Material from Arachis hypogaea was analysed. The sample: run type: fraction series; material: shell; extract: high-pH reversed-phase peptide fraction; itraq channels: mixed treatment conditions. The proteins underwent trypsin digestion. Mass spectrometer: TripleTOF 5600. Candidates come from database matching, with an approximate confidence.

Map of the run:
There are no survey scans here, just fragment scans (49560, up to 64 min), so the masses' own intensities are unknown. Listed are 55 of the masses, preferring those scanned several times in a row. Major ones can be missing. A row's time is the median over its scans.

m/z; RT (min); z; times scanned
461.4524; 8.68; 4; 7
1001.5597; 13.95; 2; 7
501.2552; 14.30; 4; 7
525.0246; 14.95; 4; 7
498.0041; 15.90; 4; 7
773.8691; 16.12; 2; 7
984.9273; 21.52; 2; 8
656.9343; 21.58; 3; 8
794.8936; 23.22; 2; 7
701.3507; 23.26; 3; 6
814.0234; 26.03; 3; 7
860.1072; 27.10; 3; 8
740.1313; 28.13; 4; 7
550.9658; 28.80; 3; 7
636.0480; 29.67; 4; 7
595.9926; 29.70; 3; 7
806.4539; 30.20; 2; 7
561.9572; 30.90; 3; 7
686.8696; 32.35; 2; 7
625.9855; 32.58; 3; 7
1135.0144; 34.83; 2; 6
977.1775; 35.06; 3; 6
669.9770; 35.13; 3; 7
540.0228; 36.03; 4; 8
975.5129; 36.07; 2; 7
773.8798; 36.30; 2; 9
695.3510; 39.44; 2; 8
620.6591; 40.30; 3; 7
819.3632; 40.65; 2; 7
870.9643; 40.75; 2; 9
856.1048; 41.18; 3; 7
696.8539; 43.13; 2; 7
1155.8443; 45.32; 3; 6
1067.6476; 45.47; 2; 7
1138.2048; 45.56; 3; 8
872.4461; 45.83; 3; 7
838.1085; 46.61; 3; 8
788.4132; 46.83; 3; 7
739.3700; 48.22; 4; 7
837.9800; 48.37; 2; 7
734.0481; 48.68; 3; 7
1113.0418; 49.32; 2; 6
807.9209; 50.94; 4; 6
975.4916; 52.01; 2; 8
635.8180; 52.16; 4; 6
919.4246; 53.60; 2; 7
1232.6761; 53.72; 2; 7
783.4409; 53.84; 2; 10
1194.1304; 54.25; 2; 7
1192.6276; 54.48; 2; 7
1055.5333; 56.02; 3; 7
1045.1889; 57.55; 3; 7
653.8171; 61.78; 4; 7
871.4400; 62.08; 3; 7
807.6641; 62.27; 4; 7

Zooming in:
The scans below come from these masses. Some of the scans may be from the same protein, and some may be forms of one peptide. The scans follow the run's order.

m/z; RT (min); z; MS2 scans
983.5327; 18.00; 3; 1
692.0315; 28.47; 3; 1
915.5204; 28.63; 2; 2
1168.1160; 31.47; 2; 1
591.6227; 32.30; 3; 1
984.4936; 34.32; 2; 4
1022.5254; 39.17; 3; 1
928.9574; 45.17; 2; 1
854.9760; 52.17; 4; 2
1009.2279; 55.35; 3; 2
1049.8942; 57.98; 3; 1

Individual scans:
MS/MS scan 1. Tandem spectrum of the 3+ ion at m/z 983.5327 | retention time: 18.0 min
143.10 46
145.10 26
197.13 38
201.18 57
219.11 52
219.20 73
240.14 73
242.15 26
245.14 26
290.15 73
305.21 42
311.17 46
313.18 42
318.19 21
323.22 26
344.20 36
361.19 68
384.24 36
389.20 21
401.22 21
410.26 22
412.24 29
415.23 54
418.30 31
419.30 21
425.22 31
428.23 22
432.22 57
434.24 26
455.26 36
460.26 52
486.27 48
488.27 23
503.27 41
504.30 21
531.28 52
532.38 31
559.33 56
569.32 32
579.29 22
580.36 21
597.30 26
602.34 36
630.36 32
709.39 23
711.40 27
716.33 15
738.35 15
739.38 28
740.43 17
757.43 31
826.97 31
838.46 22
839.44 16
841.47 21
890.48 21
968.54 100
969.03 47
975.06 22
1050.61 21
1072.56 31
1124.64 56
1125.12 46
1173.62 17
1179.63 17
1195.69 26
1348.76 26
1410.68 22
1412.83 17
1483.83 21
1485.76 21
Peak annotations: y2 +EK[iTRAQ8plex] 580.36 | y3 +E 709.39 | y4 +E 838.46 | y7 +AAK[iTRAQ8plex] 1412.83 | y8 +A 1483.83 | y12 2+ 890.48 | y18 2+ 1124.64 | y20 2+ +AA 1195.69 | b2 +FA 219.11 | b3 +V 318.19 | b4 +A 389.20 | b5 +A 460.26 | b6 +V 559.33 | b7 +A 630.36 | whole tag 305.21
Leading candidate: FAVAAVAAPAAATGGAPAAAAK[iTRAQ8plex]EEEK[iTRAQ8plex]
Confidence: 0.99
Next best: none

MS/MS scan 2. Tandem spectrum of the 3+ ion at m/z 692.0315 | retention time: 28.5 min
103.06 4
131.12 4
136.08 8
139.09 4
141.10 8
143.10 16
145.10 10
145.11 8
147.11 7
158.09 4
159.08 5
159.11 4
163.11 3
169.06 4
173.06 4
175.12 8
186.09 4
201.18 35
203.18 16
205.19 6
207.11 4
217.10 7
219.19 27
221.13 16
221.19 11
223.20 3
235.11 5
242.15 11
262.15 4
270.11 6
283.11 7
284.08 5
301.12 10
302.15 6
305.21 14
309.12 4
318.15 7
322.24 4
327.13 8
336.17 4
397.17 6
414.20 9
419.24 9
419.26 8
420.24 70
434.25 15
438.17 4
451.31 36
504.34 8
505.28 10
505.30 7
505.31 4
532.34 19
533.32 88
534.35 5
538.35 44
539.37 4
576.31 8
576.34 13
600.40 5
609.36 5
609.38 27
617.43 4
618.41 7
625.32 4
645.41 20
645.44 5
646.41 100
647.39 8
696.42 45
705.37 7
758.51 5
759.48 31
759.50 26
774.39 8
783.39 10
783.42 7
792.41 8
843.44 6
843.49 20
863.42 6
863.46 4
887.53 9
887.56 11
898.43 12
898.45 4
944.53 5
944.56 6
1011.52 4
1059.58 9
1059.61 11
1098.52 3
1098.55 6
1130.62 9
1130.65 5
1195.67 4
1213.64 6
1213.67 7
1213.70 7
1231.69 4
Peak annotations: y1 +R 175.12 | y2 +S 262.15 | y5 +SYL 625.32 | y7 +GT 783.39 | y8 +D 898.43 | y9 +L 1011.52 | y10 +S 1098.55 | b1 +[iTRAQ8plex]-E 434.25 | b2 +A 505.30 | b3 +A 576.34 | b4 +E 705.37 | b5 +S 792.41 | b6 +A 863.42 | y1-NH3 158.09 | b5-H2O 774.39 | imm Y 136.08 | whole tag 305.21
Leading candidate: [iTRAQ8plex]-EAAESALSLDGTSYLSR
Confidence: 0.90
Next best: none

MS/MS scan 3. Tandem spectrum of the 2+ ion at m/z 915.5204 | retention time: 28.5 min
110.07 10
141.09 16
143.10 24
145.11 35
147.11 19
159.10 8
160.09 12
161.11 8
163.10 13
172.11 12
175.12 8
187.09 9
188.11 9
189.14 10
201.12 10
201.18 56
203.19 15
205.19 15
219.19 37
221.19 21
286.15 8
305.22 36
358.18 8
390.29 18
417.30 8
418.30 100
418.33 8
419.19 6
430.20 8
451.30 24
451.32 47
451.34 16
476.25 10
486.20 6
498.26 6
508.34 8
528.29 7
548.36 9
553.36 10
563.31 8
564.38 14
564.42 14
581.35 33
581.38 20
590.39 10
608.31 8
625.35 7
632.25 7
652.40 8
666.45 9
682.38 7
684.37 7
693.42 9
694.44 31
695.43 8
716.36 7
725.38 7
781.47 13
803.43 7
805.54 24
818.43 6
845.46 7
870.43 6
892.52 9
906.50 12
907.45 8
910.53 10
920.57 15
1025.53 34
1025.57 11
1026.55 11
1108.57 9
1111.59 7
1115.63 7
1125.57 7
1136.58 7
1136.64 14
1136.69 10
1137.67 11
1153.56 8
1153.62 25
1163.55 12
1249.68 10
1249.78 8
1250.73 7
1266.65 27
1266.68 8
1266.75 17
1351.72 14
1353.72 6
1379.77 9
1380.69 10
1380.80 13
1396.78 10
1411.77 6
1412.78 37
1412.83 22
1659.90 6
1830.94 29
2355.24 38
Peak annotations: y1 +K[iTRAQ8plex] 451.32 | y2 +L 564.42 | y4 +QI 805.54 | y5 +D 920.57 | y7 +SE 1136.64 | y8 +L 1249.78 | y8 2+ 625.35 | y9 +Y 1412.78 | b1 +[iTRAQ8plex]-I 418.30 | b2 +Y 581.35 | b3 +L 694.44 | b4 +S 781.47 | b5 +E 910.53 | b6 +D 1025.53 | b7 +Q 1153.62 | b8 +I 1266.68 | b9 +L 1379.77 | b5-H2O 892.52 | b7-NH3 1136.58 | b8-NH3 1249.68 | a1 390.29 | a2 553.36 | a3 666.45 | p-H2O 2+ 906.50 | whole tag 305.22 | b6 isotope 1026.55
Leading candidate: [iTRAQ8plex]-IYLSEDQILK[iTRAQ8plex]
Confidence: 0.99
Next best: none

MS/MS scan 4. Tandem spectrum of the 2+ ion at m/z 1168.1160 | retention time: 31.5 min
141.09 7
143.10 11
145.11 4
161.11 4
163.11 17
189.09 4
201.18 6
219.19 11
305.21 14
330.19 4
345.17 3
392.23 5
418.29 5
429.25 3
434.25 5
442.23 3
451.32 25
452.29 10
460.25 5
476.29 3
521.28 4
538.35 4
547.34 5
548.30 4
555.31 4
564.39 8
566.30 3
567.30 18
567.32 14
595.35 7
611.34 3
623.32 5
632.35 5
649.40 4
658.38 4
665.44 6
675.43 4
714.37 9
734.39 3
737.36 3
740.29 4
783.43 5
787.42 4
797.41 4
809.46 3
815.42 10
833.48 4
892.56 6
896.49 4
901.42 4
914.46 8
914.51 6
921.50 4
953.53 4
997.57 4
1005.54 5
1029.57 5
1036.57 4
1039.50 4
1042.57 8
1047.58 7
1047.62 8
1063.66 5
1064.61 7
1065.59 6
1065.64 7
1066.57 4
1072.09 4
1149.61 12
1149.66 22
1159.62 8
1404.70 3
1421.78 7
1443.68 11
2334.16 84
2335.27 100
Peak annotations: y1 +K[iTRAQ8plex] 451.32 | y2 +L 564.39 | y3 +T 665.44 | y5 +QV 892.56 | y7 +GD 1064.61 | y10 +QND 1421.78 | b1 +[iTRAQ8plex]-F 452.29 | b2 +D 567.30 | b3 +F 714.37 | b4 +T 815.42 | b5 +V 914.51 | b6 +Q 1042.57 | b10 1443.68 | y7-NH3 1047.58 | y10-NH3 1404.70 | b4-H2O 797.41 | b5-H2O 896.49 | a4 787.42 | p-NH3 2+ 1159.62 | whole tag 305.21
Leading candidate: [iTRAQ8plex]-FDFTVQNDGDQVTLK[iTRAQ8plex]
Confidence: 0.99
Next best: none

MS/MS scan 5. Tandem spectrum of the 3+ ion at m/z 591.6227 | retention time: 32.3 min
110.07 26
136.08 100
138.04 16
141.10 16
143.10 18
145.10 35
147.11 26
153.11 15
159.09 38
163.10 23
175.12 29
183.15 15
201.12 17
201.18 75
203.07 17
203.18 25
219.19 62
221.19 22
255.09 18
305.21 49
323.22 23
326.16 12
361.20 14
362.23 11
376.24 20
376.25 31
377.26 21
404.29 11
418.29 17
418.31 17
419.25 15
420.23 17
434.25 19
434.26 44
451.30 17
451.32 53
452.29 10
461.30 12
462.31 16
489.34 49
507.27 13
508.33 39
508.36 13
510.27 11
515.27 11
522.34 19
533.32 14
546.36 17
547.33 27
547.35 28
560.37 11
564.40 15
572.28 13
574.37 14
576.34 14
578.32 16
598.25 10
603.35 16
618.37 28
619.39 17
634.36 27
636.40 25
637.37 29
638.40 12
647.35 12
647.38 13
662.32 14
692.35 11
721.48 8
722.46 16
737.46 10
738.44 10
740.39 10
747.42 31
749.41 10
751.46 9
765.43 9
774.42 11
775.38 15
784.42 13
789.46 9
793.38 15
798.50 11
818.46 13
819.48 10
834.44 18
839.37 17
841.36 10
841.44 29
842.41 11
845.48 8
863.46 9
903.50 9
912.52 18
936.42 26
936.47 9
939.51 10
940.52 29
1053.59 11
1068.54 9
Peak annotations: y1 +R 175.12 | y2 +W 361.20 | y6 839.37 | y7 +P 936.42 | b1 +[iTRAQ8plex]-E 434.26 | b2 +I 547.33 | b3 +A 618.37 | b4 +F 765.43 | b4-H2O 747.42 | b5-H2O 818.46 | imm Y 136.08 | imm W 159.09 | whole tag 305.21
Leading candidate: [iTRAQ8plex]-EIAFAPYGEEWR via the M+1 peak
Confidence: 0.85
Next best: none

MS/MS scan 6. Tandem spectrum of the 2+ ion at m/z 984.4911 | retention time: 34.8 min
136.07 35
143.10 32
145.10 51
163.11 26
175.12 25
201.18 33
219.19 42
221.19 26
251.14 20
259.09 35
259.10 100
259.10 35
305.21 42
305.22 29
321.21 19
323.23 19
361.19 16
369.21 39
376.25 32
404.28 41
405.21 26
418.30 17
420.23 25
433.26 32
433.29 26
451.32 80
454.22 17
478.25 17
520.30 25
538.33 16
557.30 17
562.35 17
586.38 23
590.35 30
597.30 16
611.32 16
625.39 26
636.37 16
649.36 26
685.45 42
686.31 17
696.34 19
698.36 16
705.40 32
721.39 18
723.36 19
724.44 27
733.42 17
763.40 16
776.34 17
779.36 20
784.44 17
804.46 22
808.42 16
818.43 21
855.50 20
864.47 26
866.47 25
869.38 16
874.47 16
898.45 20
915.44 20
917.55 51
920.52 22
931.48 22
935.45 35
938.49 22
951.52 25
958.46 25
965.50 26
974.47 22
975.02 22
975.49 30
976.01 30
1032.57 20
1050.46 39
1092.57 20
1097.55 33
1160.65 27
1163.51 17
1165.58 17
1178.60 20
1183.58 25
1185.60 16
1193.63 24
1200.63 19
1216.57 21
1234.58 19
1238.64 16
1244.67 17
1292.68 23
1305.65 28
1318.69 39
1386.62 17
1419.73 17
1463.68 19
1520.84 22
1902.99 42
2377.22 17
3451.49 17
Peak annotations: y1 +R 175.12 | y5 586.38 | y6 +F 733.42 | y7 +A 804.46 | y8 +L 917.55 | y9 +D 1032.57 | y12 +GND 1318.69 | b1 +[iTRAQ8plex]-Q 433.26 | b2 +S 520.30 | b3 +E 649.36 | b6 +GND 935.45 | b7 +D 1050.46 | b8 +L 1163.51 | b9 +A 1234.58 | y11-NH3 1244.67 | b9-H2O 1216.57 | p-H2O 2+ 975.02 | p-NH3 2+ 975.49 | whole tag 305.21 | p-NH3 2+ isotope 976.01
Leading candidate: [iTRAQ8plex]-QSEGNDDLAFANILR via the M+1 peak
Confidence: 0.99
Next best: none

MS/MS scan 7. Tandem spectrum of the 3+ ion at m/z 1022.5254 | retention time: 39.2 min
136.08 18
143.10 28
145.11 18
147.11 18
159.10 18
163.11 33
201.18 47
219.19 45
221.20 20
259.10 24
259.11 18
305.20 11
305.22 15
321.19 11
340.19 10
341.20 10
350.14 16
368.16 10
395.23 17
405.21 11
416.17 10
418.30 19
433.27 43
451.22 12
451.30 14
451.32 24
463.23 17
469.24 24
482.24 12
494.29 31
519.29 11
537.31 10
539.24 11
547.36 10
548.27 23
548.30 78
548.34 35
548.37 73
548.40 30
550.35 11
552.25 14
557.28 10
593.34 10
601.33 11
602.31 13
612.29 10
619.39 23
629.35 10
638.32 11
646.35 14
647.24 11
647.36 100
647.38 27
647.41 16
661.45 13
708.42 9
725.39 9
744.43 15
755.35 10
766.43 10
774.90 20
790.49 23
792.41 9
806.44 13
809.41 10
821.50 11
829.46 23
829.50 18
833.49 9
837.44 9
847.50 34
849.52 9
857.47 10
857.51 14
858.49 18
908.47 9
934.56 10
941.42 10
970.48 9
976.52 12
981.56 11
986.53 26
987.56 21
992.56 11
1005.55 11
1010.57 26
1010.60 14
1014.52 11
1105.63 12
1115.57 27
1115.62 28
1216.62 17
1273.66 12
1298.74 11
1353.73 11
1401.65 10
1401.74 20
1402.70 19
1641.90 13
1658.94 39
Peak annotations: y1 +K[iTRAQ8plex] 451.32 | y2 +P 548.37 | y3 +L 661.45 | y4 +E 790.49 | y5 +G 847.50 | y6 +Y 1010.57 | b1 +[iTRAQ8plex]-Q 433.27 | b2 +D 548.30 | b3 +V 647.36 | b4 +P 744.43 | b5 +L 857.51 | b6 +E 986.53 | b7 +E 1115.57 | b8 +T 1216.62 | b9 +G 1273.66 | b10 +Q 1401.74 | y5-H2O 829.50 | y6-H2O 992.56 | y7-H2O 1105.63 | b3-H2O 629.35 | a3 619.39 | int. PLE 340.19 | int. YGE 350.14 | int. FGY 368.16 | int. ETGQ 416.17 | int. YSSI 451.22 | whole tag 305.22
Leading candidate: [iTRAQ8plex]-QDVPLEETGQFGYSSIYGELPK[iTRAQ8plex]
Confidence: 0.99
Next best: none

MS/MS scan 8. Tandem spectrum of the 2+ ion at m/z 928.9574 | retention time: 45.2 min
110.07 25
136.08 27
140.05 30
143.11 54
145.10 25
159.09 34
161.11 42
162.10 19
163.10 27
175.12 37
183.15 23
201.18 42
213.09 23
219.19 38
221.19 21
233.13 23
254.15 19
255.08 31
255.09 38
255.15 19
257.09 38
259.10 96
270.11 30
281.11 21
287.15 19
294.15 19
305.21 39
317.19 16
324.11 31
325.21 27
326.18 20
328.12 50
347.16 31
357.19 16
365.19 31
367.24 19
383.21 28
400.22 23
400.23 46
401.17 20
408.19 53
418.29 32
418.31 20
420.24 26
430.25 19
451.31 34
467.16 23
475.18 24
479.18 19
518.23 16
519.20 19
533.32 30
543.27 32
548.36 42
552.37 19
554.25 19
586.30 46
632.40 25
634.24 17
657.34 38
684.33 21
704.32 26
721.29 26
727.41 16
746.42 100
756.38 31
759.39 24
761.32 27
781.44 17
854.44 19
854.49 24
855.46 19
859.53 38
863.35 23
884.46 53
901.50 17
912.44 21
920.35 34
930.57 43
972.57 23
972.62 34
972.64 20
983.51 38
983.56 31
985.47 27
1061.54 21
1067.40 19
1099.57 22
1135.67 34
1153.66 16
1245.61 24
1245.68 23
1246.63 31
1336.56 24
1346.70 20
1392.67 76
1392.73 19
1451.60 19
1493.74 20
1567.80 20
Peak annotations: y1 +R 175.12 | y4 +PAG 400.23 | y6 +GE 586.30 | y7 +A 657.34 | y8 +V 756.38 | y9 +Q 884.46 | y10 +V 983.51 | y12 +FD 1245.61 | y13 +F 1392.67 | b3 +[iTRAQ8plex]-C[Carbamidomethyl]FF 759.39 | y4-NH3 383.21 | y12 isotope 1246.63
Leading candidate: [iTRAQ8plex]-C[Carbamidomethyl]FFDVQVAGEPAGR
Confidence: 0.99
Next best: none

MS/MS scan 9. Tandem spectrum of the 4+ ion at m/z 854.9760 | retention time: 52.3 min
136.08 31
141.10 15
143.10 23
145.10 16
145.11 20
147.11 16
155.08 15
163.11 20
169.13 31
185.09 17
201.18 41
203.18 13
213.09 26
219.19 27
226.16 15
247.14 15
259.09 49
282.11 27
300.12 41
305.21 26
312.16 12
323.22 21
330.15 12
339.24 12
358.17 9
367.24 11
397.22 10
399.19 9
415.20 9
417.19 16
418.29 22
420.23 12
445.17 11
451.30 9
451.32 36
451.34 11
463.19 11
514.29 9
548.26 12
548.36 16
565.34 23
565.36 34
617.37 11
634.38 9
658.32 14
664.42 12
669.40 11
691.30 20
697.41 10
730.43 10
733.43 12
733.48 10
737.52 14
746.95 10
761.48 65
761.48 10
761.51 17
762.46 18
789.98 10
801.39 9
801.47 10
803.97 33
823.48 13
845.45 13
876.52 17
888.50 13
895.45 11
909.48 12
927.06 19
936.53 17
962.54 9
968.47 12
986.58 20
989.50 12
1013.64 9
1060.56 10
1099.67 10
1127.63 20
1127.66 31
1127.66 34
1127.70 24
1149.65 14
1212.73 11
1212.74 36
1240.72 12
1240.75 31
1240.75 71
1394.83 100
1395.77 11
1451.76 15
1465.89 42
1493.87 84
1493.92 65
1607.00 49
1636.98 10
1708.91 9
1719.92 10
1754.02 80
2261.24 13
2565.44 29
Peak annotations: y1 +K[iTRAQ8plex] 451.32 | y1 2+ 226.16 | y2 +N 565.36 | y3 +V 664.42 | y4 +P 761.48 | y5 +D 876.52 | y10 1451.76 | y14 2+ 962.54 | b1 +[iTRAQ8plex]-K[iTRAQ8plex] 737.52 | b3 +FE 1013.64 | b4 +N 1127.66 | b5 +L 1240.75 | b6 2+ +P 669.40 | b7 +G 1394.83 | b8 +V 1493.87 | b9 +I 1607.00 | b9 2+ 803.97 | b10 +F 1754.02 | b11 2+ +V 927.06 | y12-H2O 2+ 823.48 | a4 1099.67 | a5 1212.74 | a8 1465.89 | int. LPGV 367.24 | int. PGVIF 514.29 | imm Y 136.08 | whole tag 305.21
Leading candidate: [iTRAQ8plex]-K[iTRAQ8plex]FENLPGVIFVLPDSYIDPVNK[iTRAQ8plex]
Confidence: 0.99
Next best: none

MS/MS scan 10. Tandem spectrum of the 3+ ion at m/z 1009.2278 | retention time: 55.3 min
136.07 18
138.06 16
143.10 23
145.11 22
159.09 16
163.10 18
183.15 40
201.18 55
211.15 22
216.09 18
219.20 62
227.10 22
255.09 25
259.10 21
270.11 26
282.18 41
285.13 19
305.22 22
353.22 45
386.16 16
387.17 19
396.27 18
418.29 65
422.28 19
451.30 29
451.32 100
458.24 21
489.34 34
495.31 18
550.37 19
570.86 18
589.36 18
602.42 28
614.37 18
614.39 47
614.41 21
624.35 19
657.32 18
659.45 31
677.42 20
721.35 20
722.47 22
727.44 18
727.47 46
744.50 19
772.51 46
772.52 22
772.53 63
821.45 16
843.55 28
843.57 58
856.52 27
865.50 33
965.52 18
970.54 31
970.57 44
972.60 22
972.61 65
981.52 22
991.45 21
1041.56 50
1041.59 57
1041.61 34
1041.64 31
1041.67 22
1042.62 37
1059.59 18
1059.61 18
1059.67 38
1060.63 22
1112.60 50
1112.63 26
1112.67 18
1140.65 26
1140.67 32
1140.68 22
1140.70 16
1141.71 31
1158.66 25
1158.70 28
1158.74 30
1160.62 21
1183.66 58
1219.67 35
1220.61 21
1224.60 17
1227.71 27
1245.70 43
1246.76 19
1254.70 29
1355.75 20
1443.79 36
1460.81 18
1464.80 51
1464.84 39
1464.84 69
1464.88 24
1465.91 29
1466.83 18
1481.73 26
Peak annotations: y1 +K[iTRAQ8plex] 451.32 | y2 +Y 614.39 | y3 +L 727.47 | y4 +E 856.52 | y5 +N 970.54 | y6 +A 1041.59 | y7 +A 1112.63 | y8 +A 1183.66 | y9 +A 1254.70 | y11 +PI 1464.84 | b1 +[iTRAQ8plex]-L 418.29 | b2 +A 489.34 | b3 +L 602.42 | b4 +G 659.45 | b5 +L 772.52 | b6 +A 843.55 | b7 +E 972.61 | b8 +S 1059.61 | b9 +V 1158.70 | b10 +S 1245.70 | b12 +QS 1460.81 | b8-H2O 1041.61 | b9-H2O 1140.68 | b10-H2O 1227.71 | b11-H2O 1355.75 | b12-NH3 1443.79 | int. PIA 282.18 | int. PIAA 353.22 | int. AANE 386.16 | imm Y 136.07 | whole tag 305.22 | b8-H2O isotope 1042.62 | b8 isotope 1060.63 | b9-H2O isotope 1141.71
Leading candidate: [iTRAQ8plex]-LALGLAESVSQSTPIAAAANELYK[iTRAQ8plex]
Confidence: 0.99
Next best: none

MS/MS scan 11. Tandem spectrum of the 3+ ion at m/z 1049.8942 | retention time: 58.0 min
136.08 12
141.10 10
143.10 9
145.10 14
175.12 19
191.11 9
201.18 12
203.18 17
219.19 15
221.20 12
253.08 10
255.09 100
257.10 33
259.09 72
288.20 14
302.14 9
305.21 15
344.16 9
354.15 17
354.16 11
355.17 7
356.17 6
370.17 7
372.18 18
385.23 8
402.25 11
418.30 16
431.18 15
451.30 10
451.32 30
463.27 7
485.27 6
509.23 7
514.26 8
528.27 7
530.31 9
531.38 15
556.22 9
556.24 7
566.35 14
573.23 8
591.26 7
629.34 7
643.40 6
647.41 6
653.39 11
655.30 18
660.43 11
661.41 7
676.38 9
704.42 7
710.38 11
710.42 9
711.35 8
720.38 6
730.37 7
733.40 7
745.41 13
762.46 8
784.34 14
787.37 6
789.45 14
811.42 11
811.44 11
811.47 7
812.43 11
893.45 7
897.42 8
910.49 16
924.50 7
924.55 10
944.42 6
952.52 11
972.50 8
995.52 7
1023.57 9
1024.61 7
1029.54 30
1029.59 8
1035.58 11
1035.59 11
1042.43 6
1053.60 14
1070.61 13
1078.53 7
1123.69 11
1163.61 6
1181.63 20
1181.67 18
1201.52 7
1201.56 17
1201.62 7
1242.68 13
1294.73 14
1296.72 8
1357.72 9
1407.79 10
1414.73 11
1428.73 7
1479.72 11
Peak annotations: y1 +R 175.12 | y2 +I 288.20 | y3 +N 402.25 | y4 +Q 530.31 | y5 +L 643.40 | y8 +SNQ 972.50 | y9 +G 1029.54 | y11 +NV 1242.68 | y12 +D 1357.72 | y13 +A 1428.73 | b1 +[iTRAQ8plex]-L 418.30 | b2 +L 531.38 | b3 +E 660.43 | b4 +E 789.45 | b5 +Y 952.52 | b6 +T 1053.60 | b7 +Q 1181.63 | b8 +I 1294.73 | b9 +L 1407.79 | y3-NH3 385.23 | y15-H2O 2+ 812.43 | b6-H2O 1035.58 | b7-H2O 1163.61 | int. LEE-H2O 354.16 | int. LEE 372.18 | imm Y 136.08 | whole tag 305.21
Leading candidate: [iTRAQ8plex]-LLEEYTQILVVNADNVGSNQLQNIR
Confidence: 0.99
Next best: none

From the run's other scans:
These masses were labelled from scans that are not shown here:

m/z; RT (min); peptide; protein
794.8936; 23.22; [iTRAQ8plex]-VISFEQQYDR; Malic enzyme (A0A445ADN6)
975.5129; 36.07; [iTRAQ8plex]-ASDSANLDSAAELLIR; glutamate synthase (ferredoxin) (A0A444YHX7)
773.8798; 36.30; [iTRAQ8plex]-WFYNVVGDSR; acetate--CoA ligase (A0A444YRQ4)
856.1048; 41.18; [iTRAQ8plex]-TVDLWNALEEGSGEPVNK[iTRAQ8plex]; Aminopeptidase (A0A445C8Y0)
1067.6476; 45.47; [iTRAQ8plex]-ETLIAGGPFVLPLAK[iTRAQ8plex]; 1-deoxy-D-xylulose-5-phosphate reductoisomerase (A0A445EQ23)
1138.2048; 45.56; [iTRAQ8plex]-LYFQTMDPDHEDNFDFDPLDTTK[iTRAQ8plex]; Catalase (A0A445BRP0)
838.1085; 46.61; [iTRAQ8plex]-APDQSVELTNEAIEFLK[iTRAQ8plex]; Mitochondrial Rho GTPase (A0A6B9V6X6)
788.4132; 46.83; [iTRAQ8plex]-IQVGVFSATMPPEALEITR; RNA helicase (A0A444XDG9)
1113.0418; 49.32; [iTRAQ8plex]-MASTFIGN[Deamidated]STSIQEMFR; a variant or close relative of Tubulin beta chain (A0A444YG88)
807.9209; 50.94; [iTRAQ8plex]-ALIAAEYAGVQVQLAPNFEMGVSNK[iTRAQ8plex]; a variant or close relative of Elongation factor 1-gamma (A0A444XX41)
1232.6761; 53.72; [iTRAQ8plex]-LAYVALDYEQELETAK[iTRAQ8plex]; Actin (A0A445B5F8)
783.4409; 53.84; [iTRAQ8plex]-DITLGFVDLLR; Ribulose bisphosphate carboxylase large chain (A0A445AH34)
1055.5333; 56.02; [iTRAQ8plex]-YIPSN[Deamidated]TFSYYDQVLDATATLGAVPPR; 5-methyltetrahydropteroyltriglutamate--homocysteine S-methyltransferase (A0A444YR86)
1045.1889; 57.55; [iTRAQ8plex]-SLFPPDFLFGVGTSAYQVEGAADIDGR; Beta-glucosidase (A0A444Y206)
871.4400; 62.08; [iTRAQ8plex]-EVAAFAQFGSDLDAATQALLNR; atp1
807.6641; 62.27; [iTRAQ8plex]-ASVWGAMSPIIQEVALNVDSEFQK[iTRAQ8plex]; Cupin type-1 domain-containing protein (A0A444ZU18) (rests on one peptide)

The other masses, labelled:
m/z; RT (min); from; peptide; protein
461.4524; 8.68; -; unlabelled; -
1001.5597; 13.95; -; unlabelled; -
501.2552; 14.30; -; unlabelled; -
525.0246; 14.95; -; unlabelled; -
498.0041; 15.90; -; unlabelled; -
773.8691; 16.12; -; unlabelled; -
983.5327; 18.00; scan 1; FAVAAVAAPAAATGGAPAAAAK[iTRAQ8plex]EEEK[iTRAQ8plex]; 60S acidic ribosomal protein P0 (A0A444YVI6)
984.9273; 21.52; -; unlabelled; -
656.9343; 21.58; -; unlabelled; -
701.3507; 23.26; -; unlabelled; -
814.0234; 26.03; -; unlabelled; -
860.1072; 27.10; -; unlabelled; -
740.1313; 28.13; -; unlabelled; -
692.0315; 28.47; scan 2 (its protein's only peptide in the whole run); [iTRAQ8plex]-EAAESALSLDGTSYLSR; RRM domain-containing protein (A0A445BZL7) (rests on one peptide)
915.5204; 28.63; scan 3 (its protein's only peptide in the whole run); [iTRAQ8plex]-IYLSEDQILK[iTRAQ8plex]; NmrA-like domain-containing protein (A0A444Z9I3) (rests on one peptide)
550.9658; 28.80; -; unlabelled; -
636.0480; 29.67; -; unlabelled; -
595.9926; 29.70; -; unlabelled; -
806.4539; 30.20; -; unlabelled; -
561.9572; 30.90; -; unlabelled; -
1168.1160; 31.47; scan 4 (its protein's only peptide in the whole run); [iTRAQ8plex]-FDFTVQNDGDQVTLK[iTRAQ8plex]; FAS1 domain-containing protein (A0A445EWG1) (rests on one peptide)
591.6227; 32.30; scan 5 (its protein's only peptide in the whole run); [iTRAQ8plex]-EIAFAPYGEEWR via the M+1 peak; Cytochrome P450 (A0A445AAL9) (rests on one peptide)
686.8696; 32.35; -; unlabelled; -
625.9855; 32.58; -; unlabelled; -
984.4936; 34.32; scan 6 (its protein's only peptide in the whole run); [iTRAQ8plex]-QSEGNDDLAFANILR via the M+1 peak; Probable UDP-N-acetylglucosamine--peptide N-acetylglucosaminyltransferase SPINDLY (A0A445E7U7) (rests on one peptide)
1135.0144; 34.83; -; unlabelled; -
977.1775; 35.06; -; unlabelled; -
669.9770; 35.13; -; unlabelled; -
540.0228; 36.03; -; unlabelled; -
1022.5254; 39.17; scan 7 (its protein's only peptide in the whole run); [iTRAQ8plex]-QDVPLEETGQFGYSSIYGELPK[iTRAQ8plex]; WD repeat-containing protein 75 second beta-propeller domain-containing protein (A0A445AV22) (rests on one peptide)
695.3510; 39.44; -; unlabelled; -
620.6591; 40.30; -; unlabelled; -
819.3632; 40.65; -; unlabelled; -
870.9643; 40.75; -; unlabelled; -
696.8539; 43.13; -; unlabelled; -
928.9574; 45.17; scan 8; [iTRAQ8plex]-C[Carbamidomethyl]FFDVQVAGEPAGR; Peptidyl-prolyl cis-trans isomerase (A0A445BLI6)
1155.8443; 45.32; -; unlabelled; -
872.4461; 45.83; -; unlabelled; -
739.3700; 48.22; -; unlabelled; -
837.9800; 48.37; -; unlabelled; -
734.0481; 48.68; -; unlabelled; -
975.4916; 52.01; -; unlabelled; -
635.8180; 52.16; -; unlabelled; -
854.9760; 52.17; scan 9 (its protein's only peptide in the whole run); [iTRAQ8plex]-K[iTRAQ8plex]FENLPGVIFVLPDSYIDPVNK[iTRAQ8plex]; MORF/ORRM1/DAG-like MORF domain-containing protein (A0A445DK94) (rests on one peptide)
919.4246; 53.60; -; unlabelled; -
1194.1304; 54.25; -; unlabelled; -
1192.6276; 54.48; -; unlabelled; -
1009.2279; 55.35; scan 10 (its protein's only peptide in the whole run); [iTRAQ8plex]-LALGLAESVSQSTPIAAAANELYK[iTRAQ8plex]; Glyoxylate/succinic semialdehyde reductase (A0A445BUV7) (rests on one peptide)
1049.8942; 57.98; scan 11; [iTRAQ8plex]-LLEEYTQILVVNADNVGSNQLQNIR; 60S acidic ribosomal protein P0 (A0A444YVI6)
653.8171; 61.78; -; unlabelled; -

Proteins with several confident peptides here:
- Scans 1 and 11: 2 peptides of 60S acidic ribosomal protein P0 (Ahy_B06g085769, A0A444YVI6). These scans cover residues 21-45 and 278-303 of its 321 residues.